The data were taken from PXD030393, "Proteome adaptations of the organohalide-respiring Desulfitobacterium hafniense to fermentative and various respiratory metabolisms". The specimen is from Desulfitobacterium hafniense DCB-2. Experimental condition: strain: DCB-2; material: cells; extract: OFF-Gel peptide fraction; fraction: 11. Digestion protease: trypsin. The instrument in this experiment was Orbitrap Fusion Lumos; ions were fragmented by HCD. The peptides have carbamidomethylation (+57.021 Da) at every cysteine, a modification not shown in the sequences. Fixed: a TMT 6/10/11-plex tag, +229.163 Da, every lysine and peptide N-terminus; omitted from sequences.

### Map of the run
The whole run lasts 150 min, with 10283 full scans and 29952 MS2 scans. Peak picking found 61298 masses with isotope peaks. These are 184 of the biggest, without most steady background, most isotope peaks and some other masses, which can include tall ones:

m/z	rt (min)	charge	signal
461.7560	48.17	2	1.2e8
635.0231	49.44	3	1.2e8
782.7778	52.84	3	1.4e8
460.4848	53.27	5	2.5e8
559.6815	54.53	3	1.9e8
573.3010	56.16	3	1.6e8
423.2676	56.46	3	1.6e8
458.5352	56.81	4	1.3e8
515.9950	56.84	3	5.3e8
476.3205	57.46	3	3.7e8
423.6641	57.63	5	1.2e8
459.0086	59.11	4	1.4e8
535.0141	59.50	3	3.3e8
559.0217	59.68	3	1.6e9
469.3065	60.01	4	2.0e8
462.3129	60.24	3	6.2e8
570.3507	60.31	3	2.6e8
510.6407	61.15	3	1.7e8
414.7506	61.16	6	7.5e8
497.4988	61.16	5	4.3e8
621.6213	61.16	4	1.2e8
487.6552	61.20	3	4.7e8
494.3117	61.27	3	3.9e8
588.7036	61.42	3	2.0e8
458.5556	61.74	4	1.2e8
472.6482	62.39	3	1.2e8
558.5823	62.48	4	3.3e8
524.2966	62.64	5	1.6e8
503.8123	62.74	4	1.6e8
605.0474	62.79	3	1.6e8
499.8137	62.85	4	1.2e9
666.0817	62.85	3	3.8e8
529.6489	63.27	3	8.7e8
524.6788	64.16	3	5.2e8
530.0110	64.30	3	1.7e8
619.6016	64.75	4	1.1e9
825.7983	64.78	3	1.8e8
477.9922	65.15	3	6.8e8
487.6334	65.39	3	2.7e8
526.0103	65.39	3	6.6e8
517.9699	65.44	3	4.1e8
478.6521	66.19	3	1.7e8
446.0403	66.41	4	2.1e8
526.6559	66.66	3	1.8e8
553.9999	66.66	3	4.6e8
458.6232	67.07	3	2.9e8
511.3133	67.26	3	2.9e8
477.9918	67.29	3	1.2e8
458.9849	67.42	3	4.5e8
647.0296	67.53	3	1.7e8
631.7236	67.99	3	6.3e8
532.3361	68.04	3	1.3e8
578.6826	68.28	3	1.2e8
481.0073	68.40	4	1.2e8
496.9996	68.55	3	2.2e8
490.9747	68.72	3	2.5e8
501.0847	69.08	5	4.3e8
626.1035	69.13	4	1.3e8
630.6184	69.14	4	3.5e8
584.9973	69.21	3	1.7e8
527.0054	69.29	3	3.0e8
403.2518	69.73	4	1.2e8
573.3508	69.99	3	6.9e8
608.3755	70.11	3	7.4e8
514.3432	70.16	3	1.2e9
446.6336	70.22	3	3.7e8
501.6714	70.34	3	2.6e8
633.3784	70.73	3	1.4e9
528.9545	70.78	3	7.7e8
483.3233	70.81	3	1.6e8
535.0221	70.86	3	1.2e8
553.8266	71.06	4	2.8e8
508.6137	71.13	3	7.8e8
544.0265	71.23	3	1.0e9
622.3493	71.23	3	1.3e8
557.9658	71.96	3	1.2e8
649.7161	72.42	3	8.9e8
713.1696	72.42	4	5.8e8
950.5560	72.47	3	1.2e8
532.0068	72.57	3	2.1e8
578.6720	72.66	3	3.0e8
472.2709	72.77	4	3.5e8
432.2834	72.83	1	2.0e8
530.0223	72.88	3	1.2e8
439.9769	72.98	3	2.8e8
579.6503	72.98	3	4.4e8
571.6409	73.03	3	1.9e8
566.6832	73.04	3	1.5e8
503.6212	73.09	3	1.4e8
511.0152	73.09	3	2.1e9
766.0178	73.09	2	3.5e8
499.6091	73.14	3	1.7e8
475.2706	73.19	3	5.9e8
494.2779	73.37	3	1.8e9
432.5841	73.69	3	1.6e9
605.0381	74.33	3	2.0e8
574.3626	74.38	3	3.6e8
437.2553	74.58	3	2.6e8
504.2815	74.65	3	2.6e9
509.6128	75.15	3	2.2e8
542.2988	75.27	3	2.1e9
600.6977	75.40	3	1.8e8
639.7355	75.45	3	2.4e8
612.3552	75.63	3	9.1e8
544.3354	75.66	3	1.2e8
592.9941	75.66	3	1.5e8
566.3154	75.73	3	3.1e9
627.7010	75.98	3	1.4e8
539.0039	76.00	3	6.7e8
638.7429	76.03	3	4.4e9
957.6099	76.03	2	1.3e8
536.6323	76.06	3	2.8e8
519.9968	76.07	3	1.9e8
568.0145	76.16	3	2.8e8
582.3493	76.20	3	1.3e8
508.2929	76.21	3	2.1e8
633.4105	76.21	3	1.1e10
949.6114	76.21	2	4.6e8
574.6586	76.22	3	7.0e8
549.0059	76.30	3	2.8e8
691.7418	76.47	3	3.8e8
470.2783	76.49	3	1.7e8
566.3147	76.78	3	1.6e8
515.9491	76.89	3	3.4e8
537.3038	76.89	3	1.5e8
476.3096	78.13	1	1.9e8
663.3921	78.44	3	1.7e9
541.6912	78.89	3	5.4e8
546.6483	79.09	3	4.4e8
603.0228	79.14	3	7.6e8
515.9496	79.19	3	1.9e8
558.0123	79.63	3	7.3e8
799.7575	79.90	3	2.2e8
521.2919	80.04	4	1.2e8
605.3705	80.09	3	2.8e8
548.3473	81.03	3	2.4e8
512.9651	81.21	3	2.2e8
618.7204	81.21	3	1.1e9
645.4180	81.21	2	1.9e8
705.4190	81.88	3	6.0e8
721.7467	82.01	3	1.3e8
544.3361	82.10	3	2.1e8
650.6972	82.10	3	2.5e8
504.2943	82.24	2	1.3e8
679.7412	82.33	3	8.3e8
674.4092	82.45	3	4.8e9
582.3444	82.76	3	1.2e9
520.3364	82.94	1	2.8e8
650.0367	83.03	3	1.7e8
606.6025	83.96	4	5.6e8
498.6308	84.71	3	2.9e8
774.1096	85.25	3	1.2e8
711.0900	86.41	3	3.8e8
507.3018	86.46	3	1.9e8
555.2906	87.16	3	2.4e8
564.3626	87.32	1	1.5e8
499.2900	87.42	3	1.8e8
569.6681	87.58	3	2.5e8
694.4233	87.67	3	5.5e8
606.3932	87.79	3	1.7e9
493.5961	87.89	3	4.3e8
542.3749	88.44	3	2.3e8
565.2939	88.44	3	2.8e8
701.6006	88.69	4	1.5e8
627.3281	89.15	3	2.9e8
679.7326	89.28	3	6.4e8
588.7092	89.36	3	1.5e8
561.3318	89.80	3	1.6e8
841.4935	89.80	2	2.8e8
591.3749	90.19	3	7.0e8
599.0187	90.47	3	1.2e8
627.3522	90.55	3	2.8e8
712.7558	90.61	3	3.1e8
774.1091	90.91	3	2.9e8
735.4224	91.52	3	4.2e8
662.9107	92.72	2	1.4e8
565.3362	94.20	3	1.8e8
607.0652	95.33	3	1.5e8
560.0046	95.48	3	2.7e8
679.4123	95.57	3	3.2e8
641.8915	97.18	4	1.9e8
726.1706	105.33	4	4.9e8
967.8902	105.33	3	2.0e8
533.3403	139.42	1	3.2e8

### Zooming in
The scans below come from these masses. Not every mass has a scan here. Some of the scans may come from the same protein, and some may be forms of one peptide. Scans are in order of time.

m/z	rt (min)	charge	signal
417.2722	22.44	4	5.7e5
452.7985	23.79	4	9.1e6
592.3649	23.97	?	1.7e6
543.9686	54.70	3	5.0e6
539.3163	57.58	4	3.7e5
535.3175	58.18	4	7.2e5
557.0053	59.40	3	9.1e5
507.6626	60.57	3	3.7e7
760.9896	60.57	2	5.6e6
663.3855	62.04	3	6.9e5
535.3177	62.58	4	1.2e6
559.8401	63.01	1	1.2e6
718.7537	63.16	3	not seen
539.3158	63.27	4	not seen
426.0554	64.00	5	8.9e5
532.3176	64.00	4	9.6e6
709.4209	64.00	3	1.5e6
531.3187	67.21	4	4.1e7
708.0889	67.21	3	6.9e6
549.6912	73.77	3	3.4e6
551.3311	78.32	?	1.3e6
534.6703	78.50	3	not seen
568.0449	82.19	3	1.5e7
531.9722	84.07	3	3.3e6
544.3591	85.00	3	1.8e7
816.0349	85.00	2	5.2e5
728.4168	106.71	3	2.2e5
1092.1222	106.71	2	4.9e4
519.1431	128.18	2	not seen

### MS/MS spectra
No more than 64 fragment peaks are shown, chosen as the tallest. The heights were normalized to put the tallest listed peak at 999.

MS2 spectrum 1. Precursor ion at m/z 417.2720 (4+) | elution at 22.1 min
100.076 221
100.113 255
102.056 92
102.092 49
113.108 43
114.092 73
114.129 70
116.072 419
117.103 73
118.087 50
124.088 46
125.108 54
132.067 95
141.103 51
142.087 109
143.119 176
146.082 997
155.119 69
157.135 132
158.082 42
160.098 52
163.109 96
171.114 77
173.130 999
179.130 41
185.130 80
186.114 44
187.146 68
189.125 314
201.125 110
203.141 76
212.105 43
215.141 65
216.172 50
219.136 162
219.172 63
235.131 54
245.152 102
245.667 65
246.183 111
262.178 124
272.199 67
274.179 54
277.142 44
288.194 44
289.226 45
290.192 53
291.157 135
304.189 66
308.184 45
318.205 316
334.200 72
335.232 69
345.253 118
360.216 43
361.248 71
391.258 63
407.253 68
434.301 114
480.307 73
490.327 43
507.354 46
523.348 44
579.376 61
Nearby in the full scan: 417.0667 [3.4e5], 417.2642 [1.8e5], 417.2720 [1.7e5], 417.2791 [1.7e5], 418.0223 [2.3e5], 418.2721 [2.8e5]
Hits: unknown

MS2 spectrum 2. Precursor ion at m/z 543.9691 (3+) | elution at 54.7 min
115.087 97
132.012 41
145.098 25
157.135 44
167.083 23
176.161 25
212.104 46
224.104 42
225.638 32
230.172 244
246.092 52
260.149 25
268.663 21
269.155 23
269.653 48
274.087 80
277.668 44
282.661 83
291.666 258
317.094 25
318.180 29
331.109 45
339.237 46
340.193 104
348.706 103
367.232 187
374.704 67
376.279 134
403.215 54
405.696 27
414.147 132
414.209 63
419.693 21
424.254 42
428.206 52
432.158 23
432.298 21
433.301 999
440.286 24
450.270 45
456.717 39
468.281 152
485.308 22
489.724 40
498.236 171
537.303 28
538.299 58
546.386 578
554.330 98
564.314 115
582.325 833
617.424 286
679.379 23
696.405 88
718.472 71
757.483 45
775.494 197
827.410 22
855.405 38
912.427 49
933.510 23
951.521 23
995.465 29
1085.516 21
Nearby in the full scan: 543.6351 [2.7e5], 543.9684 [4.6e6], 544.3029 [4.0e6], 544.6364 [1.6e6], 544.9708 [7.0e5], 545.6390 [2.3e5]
Hits:
  HTNP(+15.99)CGTALGK (prob. 0.75)
  other (prob. 0.25)
From: Bifunctional purine biosynthesis protein PurH (purH, B8FP05), if the peptide is right
Peak assignments:
376.279	y(1)
433.301	y(2)
546.386	y(3)
617.424	y(4)
718.472	y(5)
775.494	y(6)
367.232	b(1)
468.281	b(2)
582.325	b(3)
291.666	b(3)^2+
855.405	b(5)
428.206	b(5)^2+
912.427	b(6)
456.717	b(6)^2+
757.483	y(6)-18
450.270	b(2)-18
225.638	b(2)-18^2+
564.314	b(3)-18
282.661	b(3)-18^2+
419.693	b(5)-17^2+
995.465	b(7)-18
498.236	b(7)-18^2+
339.237	a(1)
440.286	a(2)
554.330	a(3)
827.410	a(5)
538.299	prec-17^3+
246.092	internal P(+15.99)C-28
274.087	internal P(+15.99)C
331.109	internal P(+15.99)CG
432.158	internal P(+15.99)CGT
230.172	cleaved tag

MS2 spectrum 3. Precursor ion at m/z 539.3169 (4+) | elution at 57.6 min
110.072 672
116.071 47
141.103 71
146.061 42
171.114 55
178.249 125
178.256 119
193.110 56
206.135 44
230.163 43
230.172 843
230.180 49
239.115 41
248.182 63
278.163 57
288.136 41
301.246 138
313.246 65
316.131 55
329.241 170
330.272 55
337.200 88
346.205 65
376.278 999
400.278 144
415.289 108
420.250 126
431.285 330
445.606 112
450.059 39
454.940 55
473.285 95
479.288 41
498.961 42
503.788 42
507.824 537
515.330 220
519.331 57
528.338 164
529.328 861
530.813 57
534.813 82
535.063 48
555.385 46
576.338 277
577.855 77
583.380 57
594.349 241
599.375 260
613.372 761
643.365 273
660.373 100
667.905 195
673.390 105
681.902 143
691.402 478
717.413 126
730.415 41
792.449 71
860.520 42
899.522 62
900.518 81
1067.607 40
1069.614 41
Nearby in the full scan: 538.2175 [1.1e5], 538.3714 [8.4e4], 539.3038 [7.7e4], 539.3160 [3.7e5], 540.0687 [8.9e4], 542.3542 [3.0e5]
Hits:
  VAQDGKPAHTPW(+31.99)K (prob. 0.90)
From: Bifunctional purine biosynthesis protein PurH (purH, B8FP05)
Peak assignments:
376.278	y(1)
594.349	y(2)
691.402	y(3)
346.205	y(3)^2+
792.449	y(4)
329.241	b(1)
400.278	b(2)
528.338	b(3)
643.365	b(4)
529.328	b(6)^2+
577.855	b(7)^2+
613.372	b(8)^2+
681.902	b(9)^2+
454.940	b(9)^3+
576.338	y(2)-18
673.390	b(9)-17^2+
301.246	a(1)
534.813	prec-18^4+
535.063	prec-17^4+
239.115	internal HT
288.136	internal PW(+31.99)-28
316.131	internal PW(+31.99)
415.289	internal GK
583.380	internal GKPA
110.072	imm H
230.172	cleaved tag

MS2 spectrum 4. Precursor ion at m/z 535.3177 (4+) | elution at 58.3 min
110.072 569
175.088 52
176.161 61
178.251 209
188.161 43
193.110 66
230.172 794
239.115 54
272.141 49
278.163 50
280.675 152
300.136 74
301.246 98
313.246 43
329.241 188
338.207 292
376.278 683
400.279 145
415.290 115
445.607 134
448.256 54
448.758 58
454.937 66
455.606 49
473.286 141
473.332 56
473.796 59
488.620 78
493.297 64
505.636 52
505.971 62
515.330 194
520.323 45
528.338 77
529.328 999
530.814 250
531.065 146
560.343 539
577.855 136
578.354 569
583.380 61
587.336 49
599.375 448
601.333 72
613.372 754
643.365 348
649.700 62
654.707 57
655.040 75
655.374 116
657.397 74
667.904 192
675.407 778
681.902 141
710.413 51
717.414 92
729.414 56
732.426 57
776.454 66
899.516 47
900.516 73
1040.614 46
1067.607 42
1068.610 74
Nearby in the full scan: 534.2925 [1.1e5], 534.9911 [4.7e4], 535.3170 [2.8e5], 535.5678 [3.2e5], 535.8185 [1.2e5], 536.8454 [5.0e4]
Against scan 3, this peptide measures about 16.00 Da lighter. The peaks in common include scan 3's b(3), b(4), b(6)^2+, b(7)^2+, b(8)^2+, b(9)^2+, b(9)^3+ and y(1). Shifted by that mass, divided by the ion's charge: that scan's y(2) to 578.354, y(3) to 675.407, y(3)^2+ to 338.207, y(4) to 776.454.
Hits:
  VAQDGKPAHTPW(+15.99)K (prob. 0.75)
  other (prob. 0.25)
From: Bifunctional purine biosynthesis protein PurH (purH, B8FP05), if the peptide is right
Peak assignments:
376.278	y(1)
578.354	y(2)
675.407	y(3)
338.207	y(3)^2+
776.454	y(4)
329.241	b(1)
400.279	b(2)
528.338	b(3)
643.365	b(4)
529.328	b(6)^2+
577.855	b(7)^2+
613.372	b(8)^2+
681.902	b(9)^2+
454.937	b(9)^3+
732.426	b(10)^2+
488.620	b(10)^3+
560.343	y(2)-18
657.397	y(3)-18
448.256	y(5)-18^2+
1040.614	b(6)-17
520.323	b(6)-18^2+
301.246	a(1)
530.814	prec-18^4+
531.065	prec-17^4+
239.115	internal HT
272.141	internal PW(+15.99)-28
300.136	internal PW(+15.99)
415.290	internal GK
583.380	internal GKPA
110.072	imm H
230.172	cleaved tag
448.758	y(5)-18^2+ M+1

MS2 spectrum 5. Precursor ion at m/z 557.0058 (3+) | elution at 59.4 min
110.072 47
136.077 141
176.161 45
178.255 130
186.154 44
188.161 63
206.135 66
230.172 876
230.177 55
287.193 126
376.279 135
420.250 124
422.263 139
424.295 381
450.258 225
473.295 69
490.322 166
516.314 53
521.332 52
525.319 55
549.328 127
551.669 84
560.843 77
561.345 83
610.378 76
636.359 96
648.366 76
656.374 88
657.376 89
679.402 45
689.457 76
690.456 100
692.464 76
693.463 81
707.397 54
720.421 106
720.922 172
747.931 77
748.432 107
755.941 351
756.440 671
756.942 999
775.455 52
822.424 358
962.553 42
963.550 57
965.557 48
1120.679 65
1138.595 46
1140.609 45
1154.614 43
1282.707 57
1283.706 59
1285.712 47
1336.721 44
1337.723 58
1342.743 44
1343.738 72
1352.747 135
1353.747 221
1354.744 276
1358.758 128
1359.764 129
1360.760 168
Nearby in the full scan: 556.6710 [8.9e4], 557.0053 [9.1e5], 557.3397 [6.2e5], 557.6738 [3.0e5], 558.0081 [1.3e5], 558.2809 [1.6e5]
Hits:
  GYVSADKNK (prob. 0.99)
From: DNA-directed RNA polymerase subunit alpha (rpoA, B8G1Z4)
Peak assignments:
376.279	y(1)
490.322	y(2)
424.295	y(3)^2+
1120.679	y(6)
560.843	y(6)^2+
610.378	y(7)^2+
287.193	b(1)
450.258	b(2)
549.328	b(3)
636.359	b(4)
707.397	b(5)
822.424	b(6)
473.295	y(2)-17
422.263	a(2)
521.332	a(3)
679.402	a(5)
136.077	imm Y
230.172	cleaved tag
561.345	y(6)^2+ M+1

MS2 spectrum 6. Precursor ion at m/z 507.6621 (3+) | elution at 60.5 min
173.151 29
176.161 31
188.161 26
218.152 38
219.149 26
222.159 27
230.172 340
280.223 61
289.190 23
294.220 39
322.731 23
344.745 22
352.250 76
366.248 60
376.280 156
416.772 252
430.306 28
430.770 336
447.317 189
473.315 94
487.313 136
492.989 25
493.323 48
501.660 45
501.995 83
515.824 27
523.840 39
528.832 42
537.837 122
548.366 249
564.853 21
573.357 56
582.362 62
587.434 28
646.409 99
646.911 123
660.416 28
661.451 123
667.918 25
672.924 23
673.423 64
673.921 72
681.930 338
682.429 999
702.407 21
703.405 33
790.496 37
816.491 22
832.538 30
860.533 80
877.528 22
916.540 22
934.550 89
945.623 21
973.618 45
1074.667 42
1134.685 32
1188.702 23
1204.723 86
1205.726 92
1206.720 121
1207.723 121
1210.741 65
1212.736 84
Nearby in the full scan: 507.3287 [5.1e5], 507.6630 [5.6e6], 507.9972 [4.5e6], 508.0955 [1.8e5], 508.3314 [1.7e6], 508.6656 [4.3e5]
Hits:
  KGSELTAK (prob. 0.99)
From: Extracellular solute-binding protein family 3 (Dhaf_2296, B8FT93)
Peak assignments:
376.280	y(1)
447.317	y(2)
548.366	y(3)
661.451	y(4)
790.496	y(5)
877.528	y(6)
934.550	y(7)
587.434	b(1)
294.220	b(1)^2+
322.731	b(2)^2+
366.248	b(3)^2+
860.533	b(4)
430.770	b(4)^2+
973.618	b(5)
487.313	b(5)^2+
1074.667	b(6)
537.837	b(6)^2+
573.357	b(7)^2+
916.540	y(7)-18
528.832	b(6)-18^2+
832.538	a(4)
945.623	a(5)
501.660	prec-18^3+
230.172	cleaved tag

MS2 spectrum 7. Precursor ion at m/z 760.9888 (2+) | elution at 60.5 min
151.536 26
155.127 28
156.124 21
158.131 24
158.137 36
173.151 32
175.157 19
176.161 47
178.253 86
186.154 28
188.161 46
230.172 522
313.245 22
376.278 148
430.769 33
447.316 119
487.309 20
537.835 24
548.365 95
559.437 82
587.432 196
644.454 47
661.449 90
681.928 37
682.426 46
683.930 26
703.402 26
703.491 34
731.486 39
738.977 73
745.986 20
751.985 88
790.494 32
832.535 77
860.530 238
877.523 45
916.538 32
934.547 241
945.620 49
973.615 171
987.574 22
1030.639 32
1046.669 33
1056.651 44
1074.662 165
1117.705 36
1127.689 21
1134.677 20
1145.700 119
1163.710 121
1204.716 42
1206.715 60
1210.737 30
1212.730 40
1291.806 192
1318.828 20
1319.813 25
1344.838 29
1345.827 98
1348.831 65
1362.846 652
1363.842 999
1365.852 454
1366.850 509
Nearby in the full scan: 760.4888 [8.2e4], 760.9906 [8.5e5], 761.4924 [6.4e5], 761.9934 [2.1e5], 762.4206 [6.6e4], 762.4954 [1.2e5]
The same neutral mass as scan 6, at another charge and at about the same time. Shared peaks include that scan's b(6)^2+, y(1), y(2), y(3), y(4), y(5), y(6) and y(7).
Hits:
  KGSELTAK (prob. 0.99)
From: Extracellular solute-binding protein family 3 (Dhaf_2296, B8FT93)
Peak assignments:
376.278	y(1)
447.316	y(2)
548.365	y(3)
661.449	y(4)
790.494	y(5)
877.523	y(6)
934.547	y(7)
587.432	b(1)
644.454	b(2)
731.486	b(3)
860.530	b(4)
430.769	b(4)^2+
973.615	b(5)
487.309	b(5)^2+
1074.662	b(6)
537.835	b(6)^2+
1145.700	b(7)
916.538	y(7)-18
1056.651	b(6)-18
1127.689	b(7)-18
559.437	a(1)
703.491	a(3)
832.535	a(4)
945.620	a(5)
1046.669	a(6)
1117.705	a(7)
751.985	prec-18^2+
230.172	cleaved tag

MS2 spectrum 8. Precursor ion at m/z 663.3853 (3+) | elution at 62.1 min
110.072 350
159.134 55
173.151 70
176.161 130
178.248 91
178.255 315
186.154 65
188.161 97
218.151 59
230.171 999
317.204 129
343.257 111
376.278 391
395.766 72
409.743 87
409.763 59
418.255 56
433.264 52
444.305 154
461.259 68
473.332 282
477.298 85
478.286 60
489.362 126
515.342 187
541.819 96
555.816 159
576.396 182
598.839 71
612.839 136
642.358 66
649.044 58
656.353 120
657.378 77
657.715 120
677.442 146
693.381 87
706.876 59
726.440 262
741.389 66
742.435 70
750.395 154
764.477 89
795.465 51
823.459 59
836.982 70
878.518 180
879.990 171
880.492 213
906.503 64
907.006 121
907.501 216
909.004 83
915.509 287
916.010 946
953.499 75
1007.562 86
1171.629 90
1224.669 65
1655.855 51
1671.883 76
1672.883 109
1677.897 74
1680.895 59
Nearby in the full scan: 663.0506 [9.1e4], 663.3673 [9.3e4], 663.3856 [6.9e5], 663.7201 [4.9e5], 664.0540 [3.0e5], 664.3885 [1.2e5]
Hits:
  SGSKYENSTSLK (prob. 0.99)
From: Extracellular solute-binding protein family 3 (Dhaf_2296, B8FT93)
Peak assignments:
376.278	y(1)
489.362	y(2)
576.396	y(3)
677.442	y(4)
764.477	y(5)
878.518	y(6)
1007.562	y(7)
317.204	b(1)
461.259	b(3)
409.763	b(4)^2+
555.816	b(6)^2+
1224.669	b(7)
612.839	b(7)^2+
656.353	b(8)^2+
706.876	b(9)^2+
750.395	b(10)^2+
741.389	b(10)-18^2+
433.264	a(3)
657.378	prec-18^3+
657.715	prec-17^3+
230.171	cleaved tag

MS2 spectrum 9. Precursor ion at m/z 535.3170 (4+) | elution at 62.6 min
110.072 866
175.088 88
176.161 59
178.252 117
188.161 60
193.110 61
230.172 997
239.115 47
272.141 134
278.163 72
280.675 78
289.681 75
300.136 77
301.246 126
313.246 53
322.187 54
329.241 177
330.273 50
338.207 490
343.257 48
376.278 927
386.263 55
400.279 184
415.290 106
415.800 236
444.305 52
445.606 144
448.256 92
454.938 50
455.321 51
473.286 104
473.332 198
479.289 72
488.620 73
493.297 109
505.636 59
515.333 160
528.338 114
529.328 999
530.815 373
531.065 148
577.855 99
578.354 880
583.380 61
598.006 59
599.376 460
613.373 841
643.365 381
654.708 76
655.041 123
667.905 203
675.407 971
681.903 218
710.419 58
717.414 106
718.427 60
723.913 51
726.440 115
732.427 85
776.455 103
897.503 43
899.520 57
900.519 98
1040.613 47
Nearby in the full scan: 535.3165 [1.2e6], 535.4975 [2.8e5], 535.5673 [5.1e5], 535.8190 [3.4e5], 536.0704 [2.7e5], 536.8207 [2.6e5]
Against scan 3, this peptide measures about 16.00 Da lighter. The peaks in common include scan 3's b(3), b(4), b(6)^2+, b(7)^2+, b(8)^2+, b(9)^2+, b(9)^3+ and y(1). Shifted by that mass, divided by the ion's charge: scan 3's y(2) to 578.354, y(3) to 675.407, y(3)^2+ to 338.207, y(4) to 776.455.
Hits:
  VAQDGKPAHTPW(+15.99)K (prob. 0.90)
From: Bifunctional purine biosynthesis protein PurH (purH, B8FP05)
Peak assignments:
376.278	y(1)
578.354	y(2)
289.681	y(2)^2+
675.407	y(3)
338.207	y(3)^2+
776.455	y(4)
329.241	b(1)
400.279	b(2)
528.338	b(3)
643.365	b(4)
529.328	b(6)^2+
577.855	b(7)^2+
613.373	b(8)^2+
681.903	b(9)^2+
454.938	b(9)^3+
732.427	b(10)^2+
488.620	b(10)^3+
448.256	y(5)-18^2+
1040.613	b(6)-17
723.913	b(10)-17^2+
301.246	a(1)
530.815	prec-18^4+
531.065	prec-17^4+
239.115	internal HT
272.141	internal PW(+15.99)-28
300.136	internal PW(+15.99)
415.290	internal GK
455.321	internal KP
583.380	internal GKPA
110.072	imm H
230.172	cleaved tag

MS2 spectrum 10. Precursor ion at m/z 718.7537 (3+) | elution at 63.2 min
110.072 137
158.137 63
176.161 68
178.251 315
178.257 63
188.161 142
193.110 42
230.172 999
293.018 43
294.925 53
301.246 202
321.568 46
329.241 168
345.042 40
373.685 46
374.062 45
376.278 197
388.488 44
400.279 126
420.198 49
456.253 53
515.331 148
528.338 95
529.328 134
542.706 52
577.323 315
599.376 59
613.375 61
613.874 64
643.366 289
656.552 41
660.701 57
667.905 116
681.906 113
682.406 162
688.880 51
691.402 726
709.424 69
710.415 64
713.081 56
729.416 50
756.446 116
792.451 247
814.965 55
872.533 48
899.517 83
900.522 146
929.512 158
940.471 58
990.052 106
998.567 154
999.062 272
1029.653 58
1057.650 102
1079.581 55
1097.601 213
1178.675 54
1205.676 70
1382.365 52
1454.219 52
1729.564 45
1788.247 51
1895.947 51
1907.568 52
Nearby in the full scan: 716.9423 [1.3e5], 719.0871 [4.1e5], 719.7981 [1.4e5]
Same neutral mass as scan 3, at another charge, but 6 min later. Shared peaks include scan 3's b(3), b(4), b(6)^2+, b(8)^2+, b(9)^2+, y(1), y(3) and y(4).
Hits:
  VAQDGKPAHTPW(+31.99)K (prob. 0.90)
From: Bifunctional purine biosynthesis protein PurH (purH, B8FP05)
Peak assignments:
376.278	y(1)
691.402	y(3)
792.451	y(4)
929.512	y(5)
1097.601	y(7)
756.446	y(9)^2+
329.241	b(1)
400.279	b(2)
528.338	b(3)
643.366	b(4)
1057.650	b(6)
529.328	b(6)^2+
613.375	b(8)^2+
681.906	b(9)^2+
577.323	y(2)-17
456.253	y(5)-18^2+
301.246	a(1)
1029.653	a(6)
713.081	prec-17^3+
110.072	imm H
230.172	cleaved tag
613.874	b(8)^2+ M+1
682.406	b(9)^2+ M+1

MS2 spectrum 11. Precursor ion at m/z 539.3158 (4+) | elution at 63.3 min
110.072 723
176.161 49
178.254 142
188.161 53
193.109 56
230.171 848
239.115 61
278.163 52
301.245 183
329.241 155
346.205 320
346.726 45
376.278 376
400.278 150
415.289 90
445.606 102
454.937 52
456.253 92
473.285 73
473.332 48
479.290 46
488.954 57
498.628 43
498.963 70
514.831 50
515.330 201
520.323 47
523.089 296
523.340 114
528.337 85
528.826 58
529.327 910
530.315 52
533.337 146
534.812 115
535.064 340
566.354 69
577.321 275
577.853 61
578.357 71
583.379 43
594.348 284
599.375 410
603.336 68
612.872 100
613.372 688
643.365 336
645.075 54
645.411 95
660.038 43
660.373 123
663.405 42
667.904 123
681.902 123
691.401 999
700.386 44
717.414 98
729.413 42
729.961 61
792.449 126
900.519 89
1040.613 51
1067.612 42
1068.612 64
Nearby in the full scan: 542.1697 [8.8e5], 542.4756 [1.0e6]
Same precursor as scan 3, but 6 min later. Shared peaks include scan 3's b(8)^2+, b(9)^2+, b(9)^3+, y(1), y(2), y(3), y(3)^2+ and y(4).
Hits:
  VAQDGKPAHTPW(+31.99)K (prob. 0.90)
From: Bifunctional purine biosynthesis protein PurH (purH, B8FP05)
Peak assignments:
376.278	y(1)
594.348	y(2)
691.401	y(3)
346.205	y(3)^2+
792.449	y(4)
329.241	b(1)
400.278	b(2)
528.337	b(3)
643.365	b(4)
700.386	b(5)
529.327	b(6)^2+
577.853	b(7)^2+
613.372	b(8)^2+
681.902	b(9)^2+
454.937	b(9)^3+
577.321	y(2)-17
456.253	y(5)-18^2+
1040.613	b(6)-17
520.323	b(6)-18^2+
301.245	a(1)
534.812	prec-18^4+
535.064	prec-17^4+
239.115	internal HT
415.289	internal GK
530.315	internal DGK
583.379	internal GKPA
110.072	imm H
230.171	cleaved tag
578.357	b(7)^2+ M+1

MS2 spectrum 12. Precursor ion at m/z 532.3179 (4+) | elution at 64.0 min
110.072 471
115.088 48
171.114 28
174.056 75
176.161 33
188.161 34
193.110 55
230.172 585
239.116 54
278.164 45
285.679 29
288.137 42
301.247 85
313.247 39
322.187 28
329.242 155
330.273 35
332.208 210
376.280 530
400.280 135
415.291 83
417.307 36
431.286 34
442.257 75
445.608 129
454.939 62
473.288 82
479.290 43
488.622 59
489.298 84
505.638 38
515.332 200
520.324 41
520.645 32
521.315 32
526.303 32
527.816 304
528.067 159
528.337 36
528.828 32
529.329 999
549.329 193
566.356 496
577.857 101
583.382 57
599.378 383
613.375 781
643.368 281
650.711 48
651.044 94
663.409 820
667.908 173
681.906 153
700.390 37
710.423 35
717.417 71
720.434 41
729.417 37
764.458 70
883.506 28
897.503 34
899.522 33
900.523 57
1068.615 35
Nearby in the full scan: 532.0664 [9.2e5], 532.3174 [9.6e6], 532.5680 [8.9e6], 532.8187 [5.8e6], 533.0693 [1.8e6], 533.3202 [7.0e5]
Against scan 9, the neutral mass is about 12.00 Da lighter. The peaks in common include scan 9's b(4), b(6)^2+, b(7)^2+, b(8)^2+, b(9)^2+, b(9)^3+, b(10)^3+ and y(1). Shifted by that mass, divided by the ion's charge: scan 9's y(2) to 566.356, y(3) to 663.409, y(3)^2+ to 332.208, y(4) to 764.458.
Hits:
  VAQDGKPAHTPW(+3.99)K (prob. 0.90)
From: Bifunctional purine biosynthesis protein PurH (purH, B8FP05)
Peak assignments:
376.280	y(1)
566.356	y(2)
663.409	y(3)
332.208	y(3)^2+
764.458	y(4)
329.242	b(1)
400.280	b(2)
528.337	b(3)
643.368	b(4)
700.390	b(5)
529.329	b(6)^2+
577.857	b(7)^2+
613.375	b(8)^2+
681.906	b(9)^2+
454.939	b(9)^3+
488.622	b(10)^3+
549.329	y(2)-17
883.506	y(5)-18
442.257	y(5)-18^2+
526.303	y(7)-18^2+
520.324	b(6)-18^2+
301.247	a(1)
527.816	prec-18^4+
528.067	prec-17^4+
239.116	internal HT
288.137	internal PW(+3.99)
415.291	internal GK
583.382	internal GKPA
110.072	imm H
230.172	cleaved tag

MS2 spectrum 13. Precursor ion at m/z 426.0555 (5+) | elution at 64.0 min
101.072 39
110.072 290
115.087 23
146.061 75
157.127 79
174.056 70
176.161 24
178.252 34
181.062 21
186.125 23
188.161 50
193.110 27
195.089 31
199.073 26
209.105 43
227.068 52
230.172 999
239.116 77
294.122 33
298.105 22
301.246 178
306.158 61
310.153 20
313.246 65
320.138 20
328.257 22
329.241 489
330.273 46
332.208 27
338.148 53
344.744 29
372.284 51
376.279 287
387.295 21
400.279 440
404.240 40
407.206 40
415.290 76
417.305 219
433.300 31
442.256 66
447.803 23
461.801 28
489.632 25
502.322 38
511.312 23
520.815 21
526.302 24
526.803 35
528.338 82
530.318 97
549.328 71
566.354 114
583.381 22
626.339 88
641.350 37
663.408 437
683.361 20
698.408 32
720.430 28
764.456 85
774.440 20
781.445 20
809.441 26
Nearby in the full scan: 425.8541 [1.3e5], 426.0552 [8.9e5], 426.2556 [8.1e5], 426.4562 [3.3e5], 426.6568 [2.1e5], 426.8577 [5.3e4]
Same neutral mass as scan 12, at another charge and at about the same time. Recurring here: scan 12's b(1), b(2), b(3), y(1), y(2), y(3), y(3)^2+ and y(4).
Hits:
  VAQDGKPAHTPW(+3.99)K (prob. 0.90)
From: Bifunctional purine biosynthesis protein PurH (purH, B8FP05)
Peak assignments:
376.279	y(1)
566.354	y(2)
663.408	y(3)
332.208	y(3)^2+
764.456	y(4)
329.241	b(1)
400.279	b(2)
528.338	b(3)
549.328	y(2)-17
442.256	y(5)-18^2+
526.302	y(7)-18^2+
511.312	b(3)-17
626.339	b(4)-17
683.361	b(5)-17
520.815	b(6)-17^2+
301.246	a(1)
372.284	a(2)
209.105	internal AH
239.116	internal HT
306.158	internal PAH
310.153	internal AHT
387.295	internal GK-28
407.206	internal PAHT
415.290	internal GK
530.318	internal DGK
583.381	internal GKPA
101.072	imm Q
110.072	imm H
230.172	cleaved tag

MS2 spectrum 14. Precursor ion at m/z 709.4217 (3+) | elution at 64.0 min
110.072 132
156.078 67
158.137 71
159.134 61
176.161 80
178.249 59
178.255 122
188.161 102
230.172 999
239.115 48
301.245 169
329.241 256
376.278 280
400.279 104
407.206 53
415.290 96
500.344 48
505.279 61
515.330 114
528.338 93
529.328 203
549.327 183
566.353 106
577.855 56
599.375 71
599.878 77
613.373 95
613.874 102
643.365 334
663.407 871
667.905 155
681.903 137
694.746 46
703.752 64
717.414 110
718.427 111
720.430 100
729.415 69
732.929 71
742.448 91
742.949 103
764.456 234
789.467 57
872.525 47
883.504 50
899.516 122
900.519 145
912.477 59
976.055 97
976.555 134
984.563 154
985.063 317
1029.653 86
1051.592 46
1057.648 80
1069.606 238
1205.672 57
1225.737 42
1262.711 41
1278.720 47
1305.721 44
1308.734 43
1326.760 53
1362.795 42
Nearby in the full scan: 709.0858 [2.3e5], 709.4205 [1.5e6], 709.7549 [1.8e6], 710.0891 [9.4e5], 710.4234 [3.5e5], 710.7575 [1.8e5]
The same neutral mass as scan 12, in a different charge state and at about the same time. The peaks in common include that scan's b(6)^2+, b(7)^2+, b(8)^2+, b(9)^2+, y(1), y(2), y(3) and y(4).
Hits:
  VAQDGKPAHTPW(+3.99)K (prob. 0.90)
From: Bifunctional purine biosynthesis protein PurH (purH, B8FP05)
Peak assignments:
376.278	y(1)
566.353	y(2)
663.407	y(3)
764.456	y(4)
1069.606	y(7)
742.448	y(9)^2+
899.516	y(12)^2+
329.241	b(1)
400.279	b(2)
528.338	b(3)
643.365	b(4)
1057.648	b(6)
529.328	b(6)^2+
577.855	b(7)^2+
1225.737	b(8)
613.373	b(8)^2+
1362.795	b(9)
681.903	b(9)^2+
549.327	y(2)-17
883.504	y(5)-18
1051.592	y(7)-18
301.245	a(1)
500.344	a(3)
1029.653	a(6)
703.752	prec-17^3+
239.115	internal HT
407.206	internal PAHT
415.290	internal GK
110.072	imm H
230.172	cleaved tag
613.874	b(8)^2+ M+1
742.949	y(9)^2+ M+1

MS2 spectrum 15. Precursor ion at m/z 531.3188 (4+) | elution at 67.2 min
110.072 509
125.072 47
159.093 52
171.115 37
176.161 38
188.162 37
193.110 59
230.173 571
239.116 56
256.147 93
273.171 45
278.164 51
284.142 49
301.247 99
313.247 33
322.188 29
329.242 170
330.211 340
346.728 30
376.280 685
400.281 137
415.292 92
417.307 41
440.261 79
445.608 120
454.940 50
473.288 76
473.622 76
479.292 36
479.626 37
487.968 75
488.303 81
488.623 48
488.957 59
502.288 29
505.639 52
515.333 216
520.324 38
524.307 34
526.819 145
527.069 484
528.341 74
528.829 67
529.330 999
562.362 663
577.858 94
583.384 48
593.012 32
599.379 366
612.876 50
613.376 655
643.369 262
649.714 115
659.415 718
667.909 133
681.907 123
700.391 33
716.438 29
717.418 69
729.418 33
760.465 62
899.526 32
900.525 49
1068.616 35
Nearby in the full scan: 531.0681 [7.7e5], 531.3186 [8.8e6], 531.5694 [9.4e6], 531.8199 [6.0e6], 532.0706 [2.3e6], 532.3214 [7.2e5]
Relative to scan 13, the neutral mass is about 4.00 Da lighter. The peaks in common include that scan's b(1), b(2), b(3) and y(1). Moved by the same mass, divided by the ion's charge: that scan's y(2) to 562.362, y(3) to 659.415, y(3)^2+ to 330.211, y(4) to 760.465.
Hits:
  VAQDGKPAHTPWK (prob. 0.99)
From: Bifunctional purine biosynthesis protein PurH (purH, B8FP05)
Peak assignments:
376.280	y(1)
562.362	y(2)
659.415	y(3)
330.211	y(3)^2+
760.465	y(4)
329.242	b(1)
400.281	b(2)
528.341	b(3)
643.369	b(4)
700.391	b(5)
529.330	b(6)^2+
577.858	b(7)^2+
613.376	b(8)^2+
681.907	b(9)^2+
454.940	b(9)^3+
488.623	b(10)^3+
273.171	y(2)-17^2+
440.261	y(5)-18^2+
524.307	y(7)-18^2+
520.324	b(6)-18^2+
301.247	a(1)
526.819	prec-18^4+
527.069	prec-17^4+
239.116	internal HT
256.147	internal PW-28
284.142	internal PW
415.292	internal GK
583.384	internal GKPA
110.072	imm H
159.093	imm W
230.173	cleaved tag
488.957	b(10)^3+ M+1

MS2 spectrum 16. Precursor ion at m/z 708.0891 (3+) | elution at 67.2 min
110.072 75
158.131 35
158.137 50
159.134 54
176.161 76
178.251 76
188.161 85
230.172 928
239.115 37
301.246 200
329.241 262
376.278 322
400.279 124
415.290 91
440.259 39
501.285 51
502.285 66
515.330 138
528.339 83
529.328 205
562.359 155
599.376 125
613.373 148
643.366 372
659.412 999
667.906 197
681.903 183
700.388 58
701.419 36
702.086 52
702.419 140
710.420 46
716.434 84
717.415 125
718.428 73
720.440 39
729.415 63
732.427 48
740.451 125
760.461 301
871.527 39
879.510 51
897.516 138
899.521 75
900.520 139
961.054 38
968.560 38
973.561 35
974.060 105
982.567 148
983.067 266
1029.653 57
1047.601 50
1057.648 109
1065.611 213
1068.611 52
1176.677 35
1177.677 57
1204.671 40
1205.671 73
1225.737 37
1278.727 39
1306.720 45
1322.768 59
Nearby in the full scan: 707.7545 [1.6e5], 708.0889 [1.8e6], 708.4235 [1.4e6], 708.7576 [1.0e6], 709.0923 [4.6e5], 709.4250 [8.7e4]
The same neutral mass as scan 15, at another charge and at about the same time. Shared peaks include that scan's b(5), b(6)^2+, b(8)^2+, b(9)^2+, y(1), y(2), y(3) and y(4).
Hits:
  VAQDGKPAHTPWK (prob. 0.99)
From: Bifunctional purine biosynthesis protein PurH (purH, B8FP05)
Peak assignments:
376.278	y(1)
562.359	y(2)
659.412	y(3)
760.461	y(4)
897.516	y(5)
968.560	y(6)
1065.611	y(7)
740.451	y(9)^2+
329.241	b(1)
400.279	b(2)
528.339	b(3)
643.366	b(4)
700.388	b(5)
1057.648	b(6)
529.328	b(6)^2+
1225.737	b(8)
613.373	b(8)^2+
681.903	b(9)^2+
732.427	b(10)^2+
879.510	y(5)-18
440.259	y(5)-18^2+
1047.601	y(7)-18
301.246	a(1)
1029.653	a(6)
702.086	prec-18^3+
702.419	prec-17^3+
239.115	internal HT
415.290	internal GK
110.072	imm H
230.172	cleaved tag

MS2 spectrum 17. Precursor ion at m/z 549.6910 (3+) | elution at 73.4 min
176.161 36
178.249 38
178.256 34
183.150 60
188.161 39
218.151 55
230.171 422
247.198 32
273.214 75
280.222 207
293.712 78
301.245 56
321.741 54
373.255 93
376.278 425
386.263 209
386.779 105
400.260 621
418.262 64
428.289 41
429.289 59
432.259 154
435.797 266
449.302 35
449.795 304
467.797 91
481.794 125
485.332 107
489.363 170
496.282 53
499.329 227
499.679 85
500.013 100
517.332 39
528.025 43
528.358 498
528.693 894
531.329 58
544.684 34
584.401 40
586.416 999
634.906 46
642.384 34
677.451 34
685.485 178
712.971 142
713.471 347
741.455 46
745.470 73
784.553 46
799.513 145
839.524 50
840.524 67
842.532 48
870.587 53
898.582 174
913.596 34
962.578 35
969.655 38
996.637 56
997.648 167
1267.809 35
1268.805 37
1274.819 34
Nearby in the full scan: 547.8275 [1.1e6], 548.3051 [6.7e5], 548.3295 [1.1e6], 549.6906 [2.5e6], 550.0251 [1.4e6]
Hits:
  KM(+15.99)EVVPLK (prob. 0.99)
From: Cys-tRNA(Pro)/Cys-tRNA(Cys) deacylase (Dhaf_4879, B8G0D7)
Peak assignments:
376.278	y(1)
489.363	y(2)
586.416	y(3)
293.712	y(3)^2+
685.485	y(4)
784.553	y(5)
913.596	y(6)
432.259	b(3)^2+
962.578	b(4)
481.794	b(4)^2+
531.329	b(5)^2+
996.637	y(7)-64
799.513	b(3)-64
898.582	b(4)-64
997.648	b(5)-64
528.358	prec-64^3+
230.171	cleaved tag
528.693	prec-64^3+ M+1

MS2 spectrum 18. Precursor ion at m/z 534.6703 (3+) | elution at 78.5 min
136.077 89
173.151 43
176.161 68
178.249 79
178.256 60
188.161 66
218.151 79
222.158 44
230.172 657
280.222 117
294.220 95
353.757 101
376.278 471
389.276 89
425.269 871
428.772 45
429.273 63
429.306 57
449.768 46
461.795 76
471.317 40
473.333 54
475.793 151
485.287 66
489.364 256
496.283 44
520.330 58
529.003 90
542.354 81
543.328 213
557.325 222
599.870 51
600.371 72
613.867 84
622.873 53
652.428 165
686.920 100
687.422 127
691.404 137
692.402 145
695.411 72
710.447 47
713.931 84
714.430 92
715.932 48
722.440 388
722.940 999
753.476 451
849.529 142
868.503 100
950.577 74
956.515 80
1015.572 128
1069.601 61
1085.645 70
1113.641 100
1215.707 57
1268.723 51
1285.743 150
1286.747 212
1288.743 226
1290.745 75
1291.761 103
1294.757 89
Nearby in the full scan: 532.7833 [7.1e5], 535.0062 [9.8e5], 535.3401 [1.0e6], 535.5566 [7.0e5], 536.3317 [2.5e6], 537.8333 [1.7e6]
Hits:
  KFDTYIK (prob. 0.99)
From: Uncharacterized protein (Dhaf_4653, B8FXP9)
Peak assignments:
376.278	y(1)
489.364	y(2)
652.428	y(3)
753.476	y(4)
868.503	y(5)
1015.572	y(6)
294.220	b(1)^2+
849.529	b(3)
425.269	b(3)^2+
950.577	b(4)
475.793	b(4)^2+
1113.641	b(5)
557.325	b(5)^2+
613.867	b(6)^2+
1085.645	a(5)
136.077	imm Y
230.172	cleaved tag

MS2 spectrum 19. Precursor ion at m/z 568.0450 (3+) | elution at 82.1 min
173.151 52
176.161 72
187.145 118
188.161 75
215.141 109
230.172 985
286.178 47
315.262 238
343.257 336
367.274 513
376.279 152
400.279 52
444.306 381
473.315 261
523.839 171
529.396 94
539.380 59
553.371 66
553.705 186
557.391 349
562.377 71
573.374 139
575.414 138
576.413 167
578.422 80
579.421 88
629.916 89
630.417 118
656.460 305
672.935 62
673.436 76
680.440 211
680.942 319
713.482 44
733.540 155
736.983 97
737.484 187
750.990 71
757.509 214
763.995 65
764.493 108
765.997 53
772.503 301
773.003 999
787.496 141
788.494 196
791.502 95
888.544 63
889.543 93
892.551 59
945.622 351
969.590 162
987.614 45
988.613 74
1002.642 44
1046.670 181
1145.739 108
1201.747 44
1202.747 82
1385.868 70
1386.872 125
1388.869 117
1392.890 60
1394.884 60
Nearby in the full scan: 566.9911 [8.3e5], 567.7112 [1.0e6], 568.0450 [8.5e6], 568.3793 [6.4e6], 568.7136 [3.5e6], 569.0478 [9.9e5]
Hits:
  LTIVTPDKK (prob. 0.99)
From: Uncharacterized protein (Dhaf_4653, B8FXP9)
Peak assignments:
376.279	y(1)
733.540	y(2)
367.274	y(2)^2+
945.622	y(4)
473.315	y(4)^2+
1046.670	y(5)
523.839	y(5)^2+
1145.739	y(6)
573.374	y(6)^2+
629.916	y(7)^2+
680.440	y(8)^2+
343.257	b(1)
444.306	b(2)
557.391	b(3)
656.460	b(4)
757.509	b(5)
969.590	b(7)
539.380	b(3)-18
315.262	a(1)
529.396	a(3)
187.145	internal TI-28
215.141	internal TI
230.172	cleaved tag
630.417	y(7)^2+ M+1
680.942	y(8)^2+ M+1

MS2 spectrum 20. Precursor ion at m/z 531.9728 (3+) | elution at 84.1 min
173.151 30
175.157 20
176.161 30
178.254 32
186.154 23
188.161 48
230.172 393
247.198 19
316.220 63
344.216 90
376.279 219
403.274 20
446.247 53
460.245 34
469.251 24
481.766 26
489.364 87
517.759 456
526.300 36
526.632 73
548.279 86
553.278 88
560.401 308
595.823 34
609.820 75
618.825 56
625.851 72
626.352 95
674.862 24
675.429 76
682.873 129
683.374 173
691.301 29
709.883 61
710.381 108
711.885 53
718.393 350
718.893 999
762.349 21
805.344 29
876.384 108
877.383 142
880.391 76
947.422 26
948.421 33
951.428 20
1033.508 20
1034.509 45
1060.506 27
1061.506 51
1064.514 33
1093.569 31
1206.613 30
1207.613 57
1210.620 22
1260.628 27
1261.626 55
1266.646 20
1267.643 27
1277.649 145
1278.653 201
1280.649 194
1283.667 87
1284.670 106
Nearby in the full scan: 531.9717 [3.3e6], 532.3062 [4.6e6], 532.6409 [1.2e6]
Hits:
  SLAEM(+15.99)EQAIK (prob. 0.60)
  other (prob. 0.40)
From: Endonuclease III (nth, B8G019), if the peptide is right
Peak assignments:
376.279	y(1)
489.364	y(2)
560.401	y(3)
1034.509	b(7)
526.300	prec-17^3+
230.172	cleaved tag

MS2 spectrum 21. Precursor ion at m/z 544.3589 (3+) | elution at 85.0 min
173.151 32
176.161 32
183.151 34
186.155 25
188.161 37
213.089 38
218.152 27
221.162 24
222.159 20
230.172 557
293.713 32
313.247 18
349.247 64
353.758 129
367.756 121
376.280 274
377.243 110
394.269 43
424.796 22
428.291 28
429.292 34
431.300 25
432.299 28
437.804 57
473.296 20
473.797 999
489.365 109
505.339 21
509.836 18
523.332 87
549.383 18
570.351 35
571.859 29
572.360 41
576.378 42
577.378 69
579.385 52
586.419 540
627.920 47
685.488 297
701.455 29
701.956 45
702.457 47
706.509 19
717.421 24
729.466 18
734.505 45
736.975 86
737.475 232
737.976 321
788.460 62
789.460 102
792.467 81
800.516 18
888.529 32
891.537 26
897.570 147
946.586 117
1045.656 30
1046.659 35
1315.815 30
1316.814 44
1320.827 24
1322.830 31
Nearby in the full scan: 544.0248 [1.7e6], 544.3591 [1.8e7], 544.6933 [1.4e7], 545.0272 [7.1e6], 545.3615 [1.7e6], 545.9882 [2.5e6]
Against scan 17, the neutral mass is about 16.00 Da lighter. The peaks in common include that scan's y(1), y(2), y(3), y(3)^2+ and y(4). Shifted by that mass, divided by the ion's charge: that scan's b(4) to 946.586, b(4)^2+ to 473.797, b(5)^2+ to 523.332.
Hits:
  KMEVVPLK (prob. 0.85)
  other (prob. 0.15)
From: Cys-tRNA(Pro)/Cys-tRNA(Cys) deacylase (Dhaf_4879, B8G0D7)
Peak assignments:
376.280	y(1)
489.365	y(2)
586.419	y(3)
293.713	y(3)^2+
685.488	y(4)
946.586	b(4)
473.797	b(4)^2+
1045.656	b(5)
523.332	b(5)^2+
571.859	b(6)^2+
701.455	b(2)-17
230.172	cleaved tag
572.360	b(6)^2+ M+1
1046.659	b(5) M+1

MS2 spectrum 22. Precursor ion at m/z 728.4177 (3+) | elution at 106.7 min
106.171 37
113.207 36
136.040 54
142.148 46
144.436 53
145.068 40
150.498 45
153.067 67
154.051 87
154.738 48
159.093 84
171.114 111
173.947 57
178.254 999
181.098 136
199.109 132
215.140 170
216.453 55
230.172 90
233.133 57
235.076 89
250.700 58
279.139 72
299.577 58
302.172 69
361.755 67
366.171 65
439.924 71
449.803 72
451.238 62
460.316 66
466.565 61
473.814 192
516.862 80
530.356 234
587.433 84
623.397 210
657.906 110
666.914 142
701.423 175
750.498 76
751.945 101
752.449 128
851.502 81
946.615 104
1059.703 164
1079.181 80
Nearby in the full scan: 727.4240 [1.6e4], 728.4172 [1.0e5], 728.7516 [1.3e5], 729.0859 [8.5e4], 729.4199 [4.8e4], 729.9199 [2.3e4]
Hits:
  KYPVIWSSTPTVSM(+15.99)L (prob. 0.99)
From: Ig domain protein (Dhaf_4481, B8FWI4)
Peak assignments:
279.139	y(2)
366.171	y(3)
587.433	b(1)
750.498	b(2)
946.615	b(4)
473.814	b(4)^2+
1059.703	b(5)
530.356	b(5)^2+
623.397	b(6)^2+
666.914	b(7)^2+
215.140	y(2)-64
302.172	y(3)-64
657.906	b(7)-18^2+
701.423	b(8)-18^2+
751.945	b(9)-18^2+
159.093	imm W
230.172	cleaved tag
752.449	b(9)-18^2+ M+1

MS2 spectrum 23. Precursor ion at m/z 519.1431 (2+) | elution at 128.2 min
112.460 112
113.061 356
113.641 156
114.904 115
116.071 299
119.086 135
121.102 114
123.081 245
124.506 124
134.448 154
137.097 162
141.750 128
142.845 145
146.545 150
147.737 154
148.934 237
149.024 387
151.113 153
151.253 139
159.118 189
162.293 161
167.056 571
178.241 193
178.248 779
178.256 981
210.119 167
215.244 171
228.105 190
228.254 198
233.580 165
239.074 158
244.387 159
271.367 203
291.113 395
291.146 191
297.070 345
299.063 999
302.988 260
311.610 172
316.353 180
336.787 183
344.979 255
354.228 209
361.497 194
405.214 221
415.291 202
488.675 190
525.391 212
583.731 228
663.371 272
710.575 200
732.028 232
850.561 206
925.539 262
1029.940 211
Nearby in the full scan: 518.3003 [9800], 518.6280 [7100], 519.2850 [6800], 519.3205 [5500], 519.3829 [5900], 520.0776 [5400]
Hits: none found

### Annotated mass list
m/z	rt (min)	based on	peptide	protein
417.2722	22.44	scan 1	unknown	-
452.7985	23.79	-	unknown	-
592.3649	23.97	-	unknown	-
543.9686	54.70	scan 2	HTNP(+15.99)CGTALGK (uncertain)	purH, if the peptide is right
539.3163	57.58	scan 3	VAQDGKPAHTPW(+31.99)K	purH
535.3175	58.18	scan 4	VAQDGKPAHTPW(+15.99)K (uncertain)	purH, if the peptide is right
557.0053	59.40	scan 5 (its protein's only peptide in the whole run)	GYVSADKNK	rpoA (rests on one peptide)
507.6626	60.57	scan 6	KGSELTAK	Extracellular solute-binding protein family 3 (B8FT93)
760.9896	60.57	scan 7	KGSELTAK	Extracellular solute-binding protein family 3 (B8FT93)
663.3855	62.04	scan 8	SGSKYENSTSLK	Extracellular solute-binding protein family 3 (B8FT93)
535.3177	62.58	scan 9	VAQDGKPAHTPW(+15.99)K	purH
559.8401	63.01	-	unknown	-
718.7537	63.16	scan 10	VAQDGKPAHTPW(+31.99)K	purH
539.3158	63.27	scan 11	VAQDGKPAHTPW(+31.99)K	purH
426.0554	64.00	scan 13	VAQDGKPAHTPW(+3.99)K	purH
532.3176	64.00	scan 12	VAQDGKPAHTPW(+3.99)K	purH
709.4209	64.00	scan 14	VAQDGKPAHTPW(+3.99)K	purH
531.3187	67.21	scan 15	VAQDGKPAHTPWK	purH
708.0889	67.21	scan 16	VAQDGKPAHTPWK	purH
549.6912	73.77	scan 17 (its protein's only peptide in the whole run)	KM(+15.99)EVVPLK	Cys-tRNA(Pro)/Cys-tRNA(Cys) deacylase (B8G0D7) (rests on one peptide)
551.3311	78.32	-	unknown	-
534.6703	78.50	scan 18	KFDTYIK	Uncharacterized protein (B8FXP9)
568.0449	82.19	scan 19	LTIVTPDKK	Uncharacterized protein (B8FXP9)
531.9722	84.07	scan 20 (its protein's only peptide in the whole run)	SLAEM(+15.99)EQAIK (uncertain)	nth, if the peptide is right (rests on one peptide)
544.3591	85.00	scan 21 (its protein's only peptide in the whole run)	KMEVVPLK	Cys-tRNA(Pro)/Cys-tRNA(Cys) deacylase (B8G0D7) (rests on one peptide)
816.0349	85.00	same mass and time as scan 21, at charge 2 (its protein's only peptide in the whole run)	KMEVVPLK	Cys-tRNA(Pro)/Cys-tRNA(Cys) deacylase (B8G0D7) (rests on one peptide)
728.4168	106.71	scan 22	KYPVIWSSTPTVSM(+15.99)L	Ig domain protein (B8FWI4)
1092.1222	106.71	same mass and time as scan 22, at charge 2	KYPVIWSSTPTVSM(+15.99)L	Ig domain protein (B8FWI4)
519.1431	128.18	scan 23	unknown	-

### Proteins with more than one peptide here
- Scans 6, 7 and 8: 2 peptides of Extracellular solute-binding protein family 3 (Dhaf_2296, B8FT93). These scans cover residues 146-157 and 247-254 of its 282 residues.
- Scans 18 and 19: 2 peptides of Uncharacterized protein (Dhaf_4653, B8FXP9). These scans cover residues 188-202 of its 212 residues.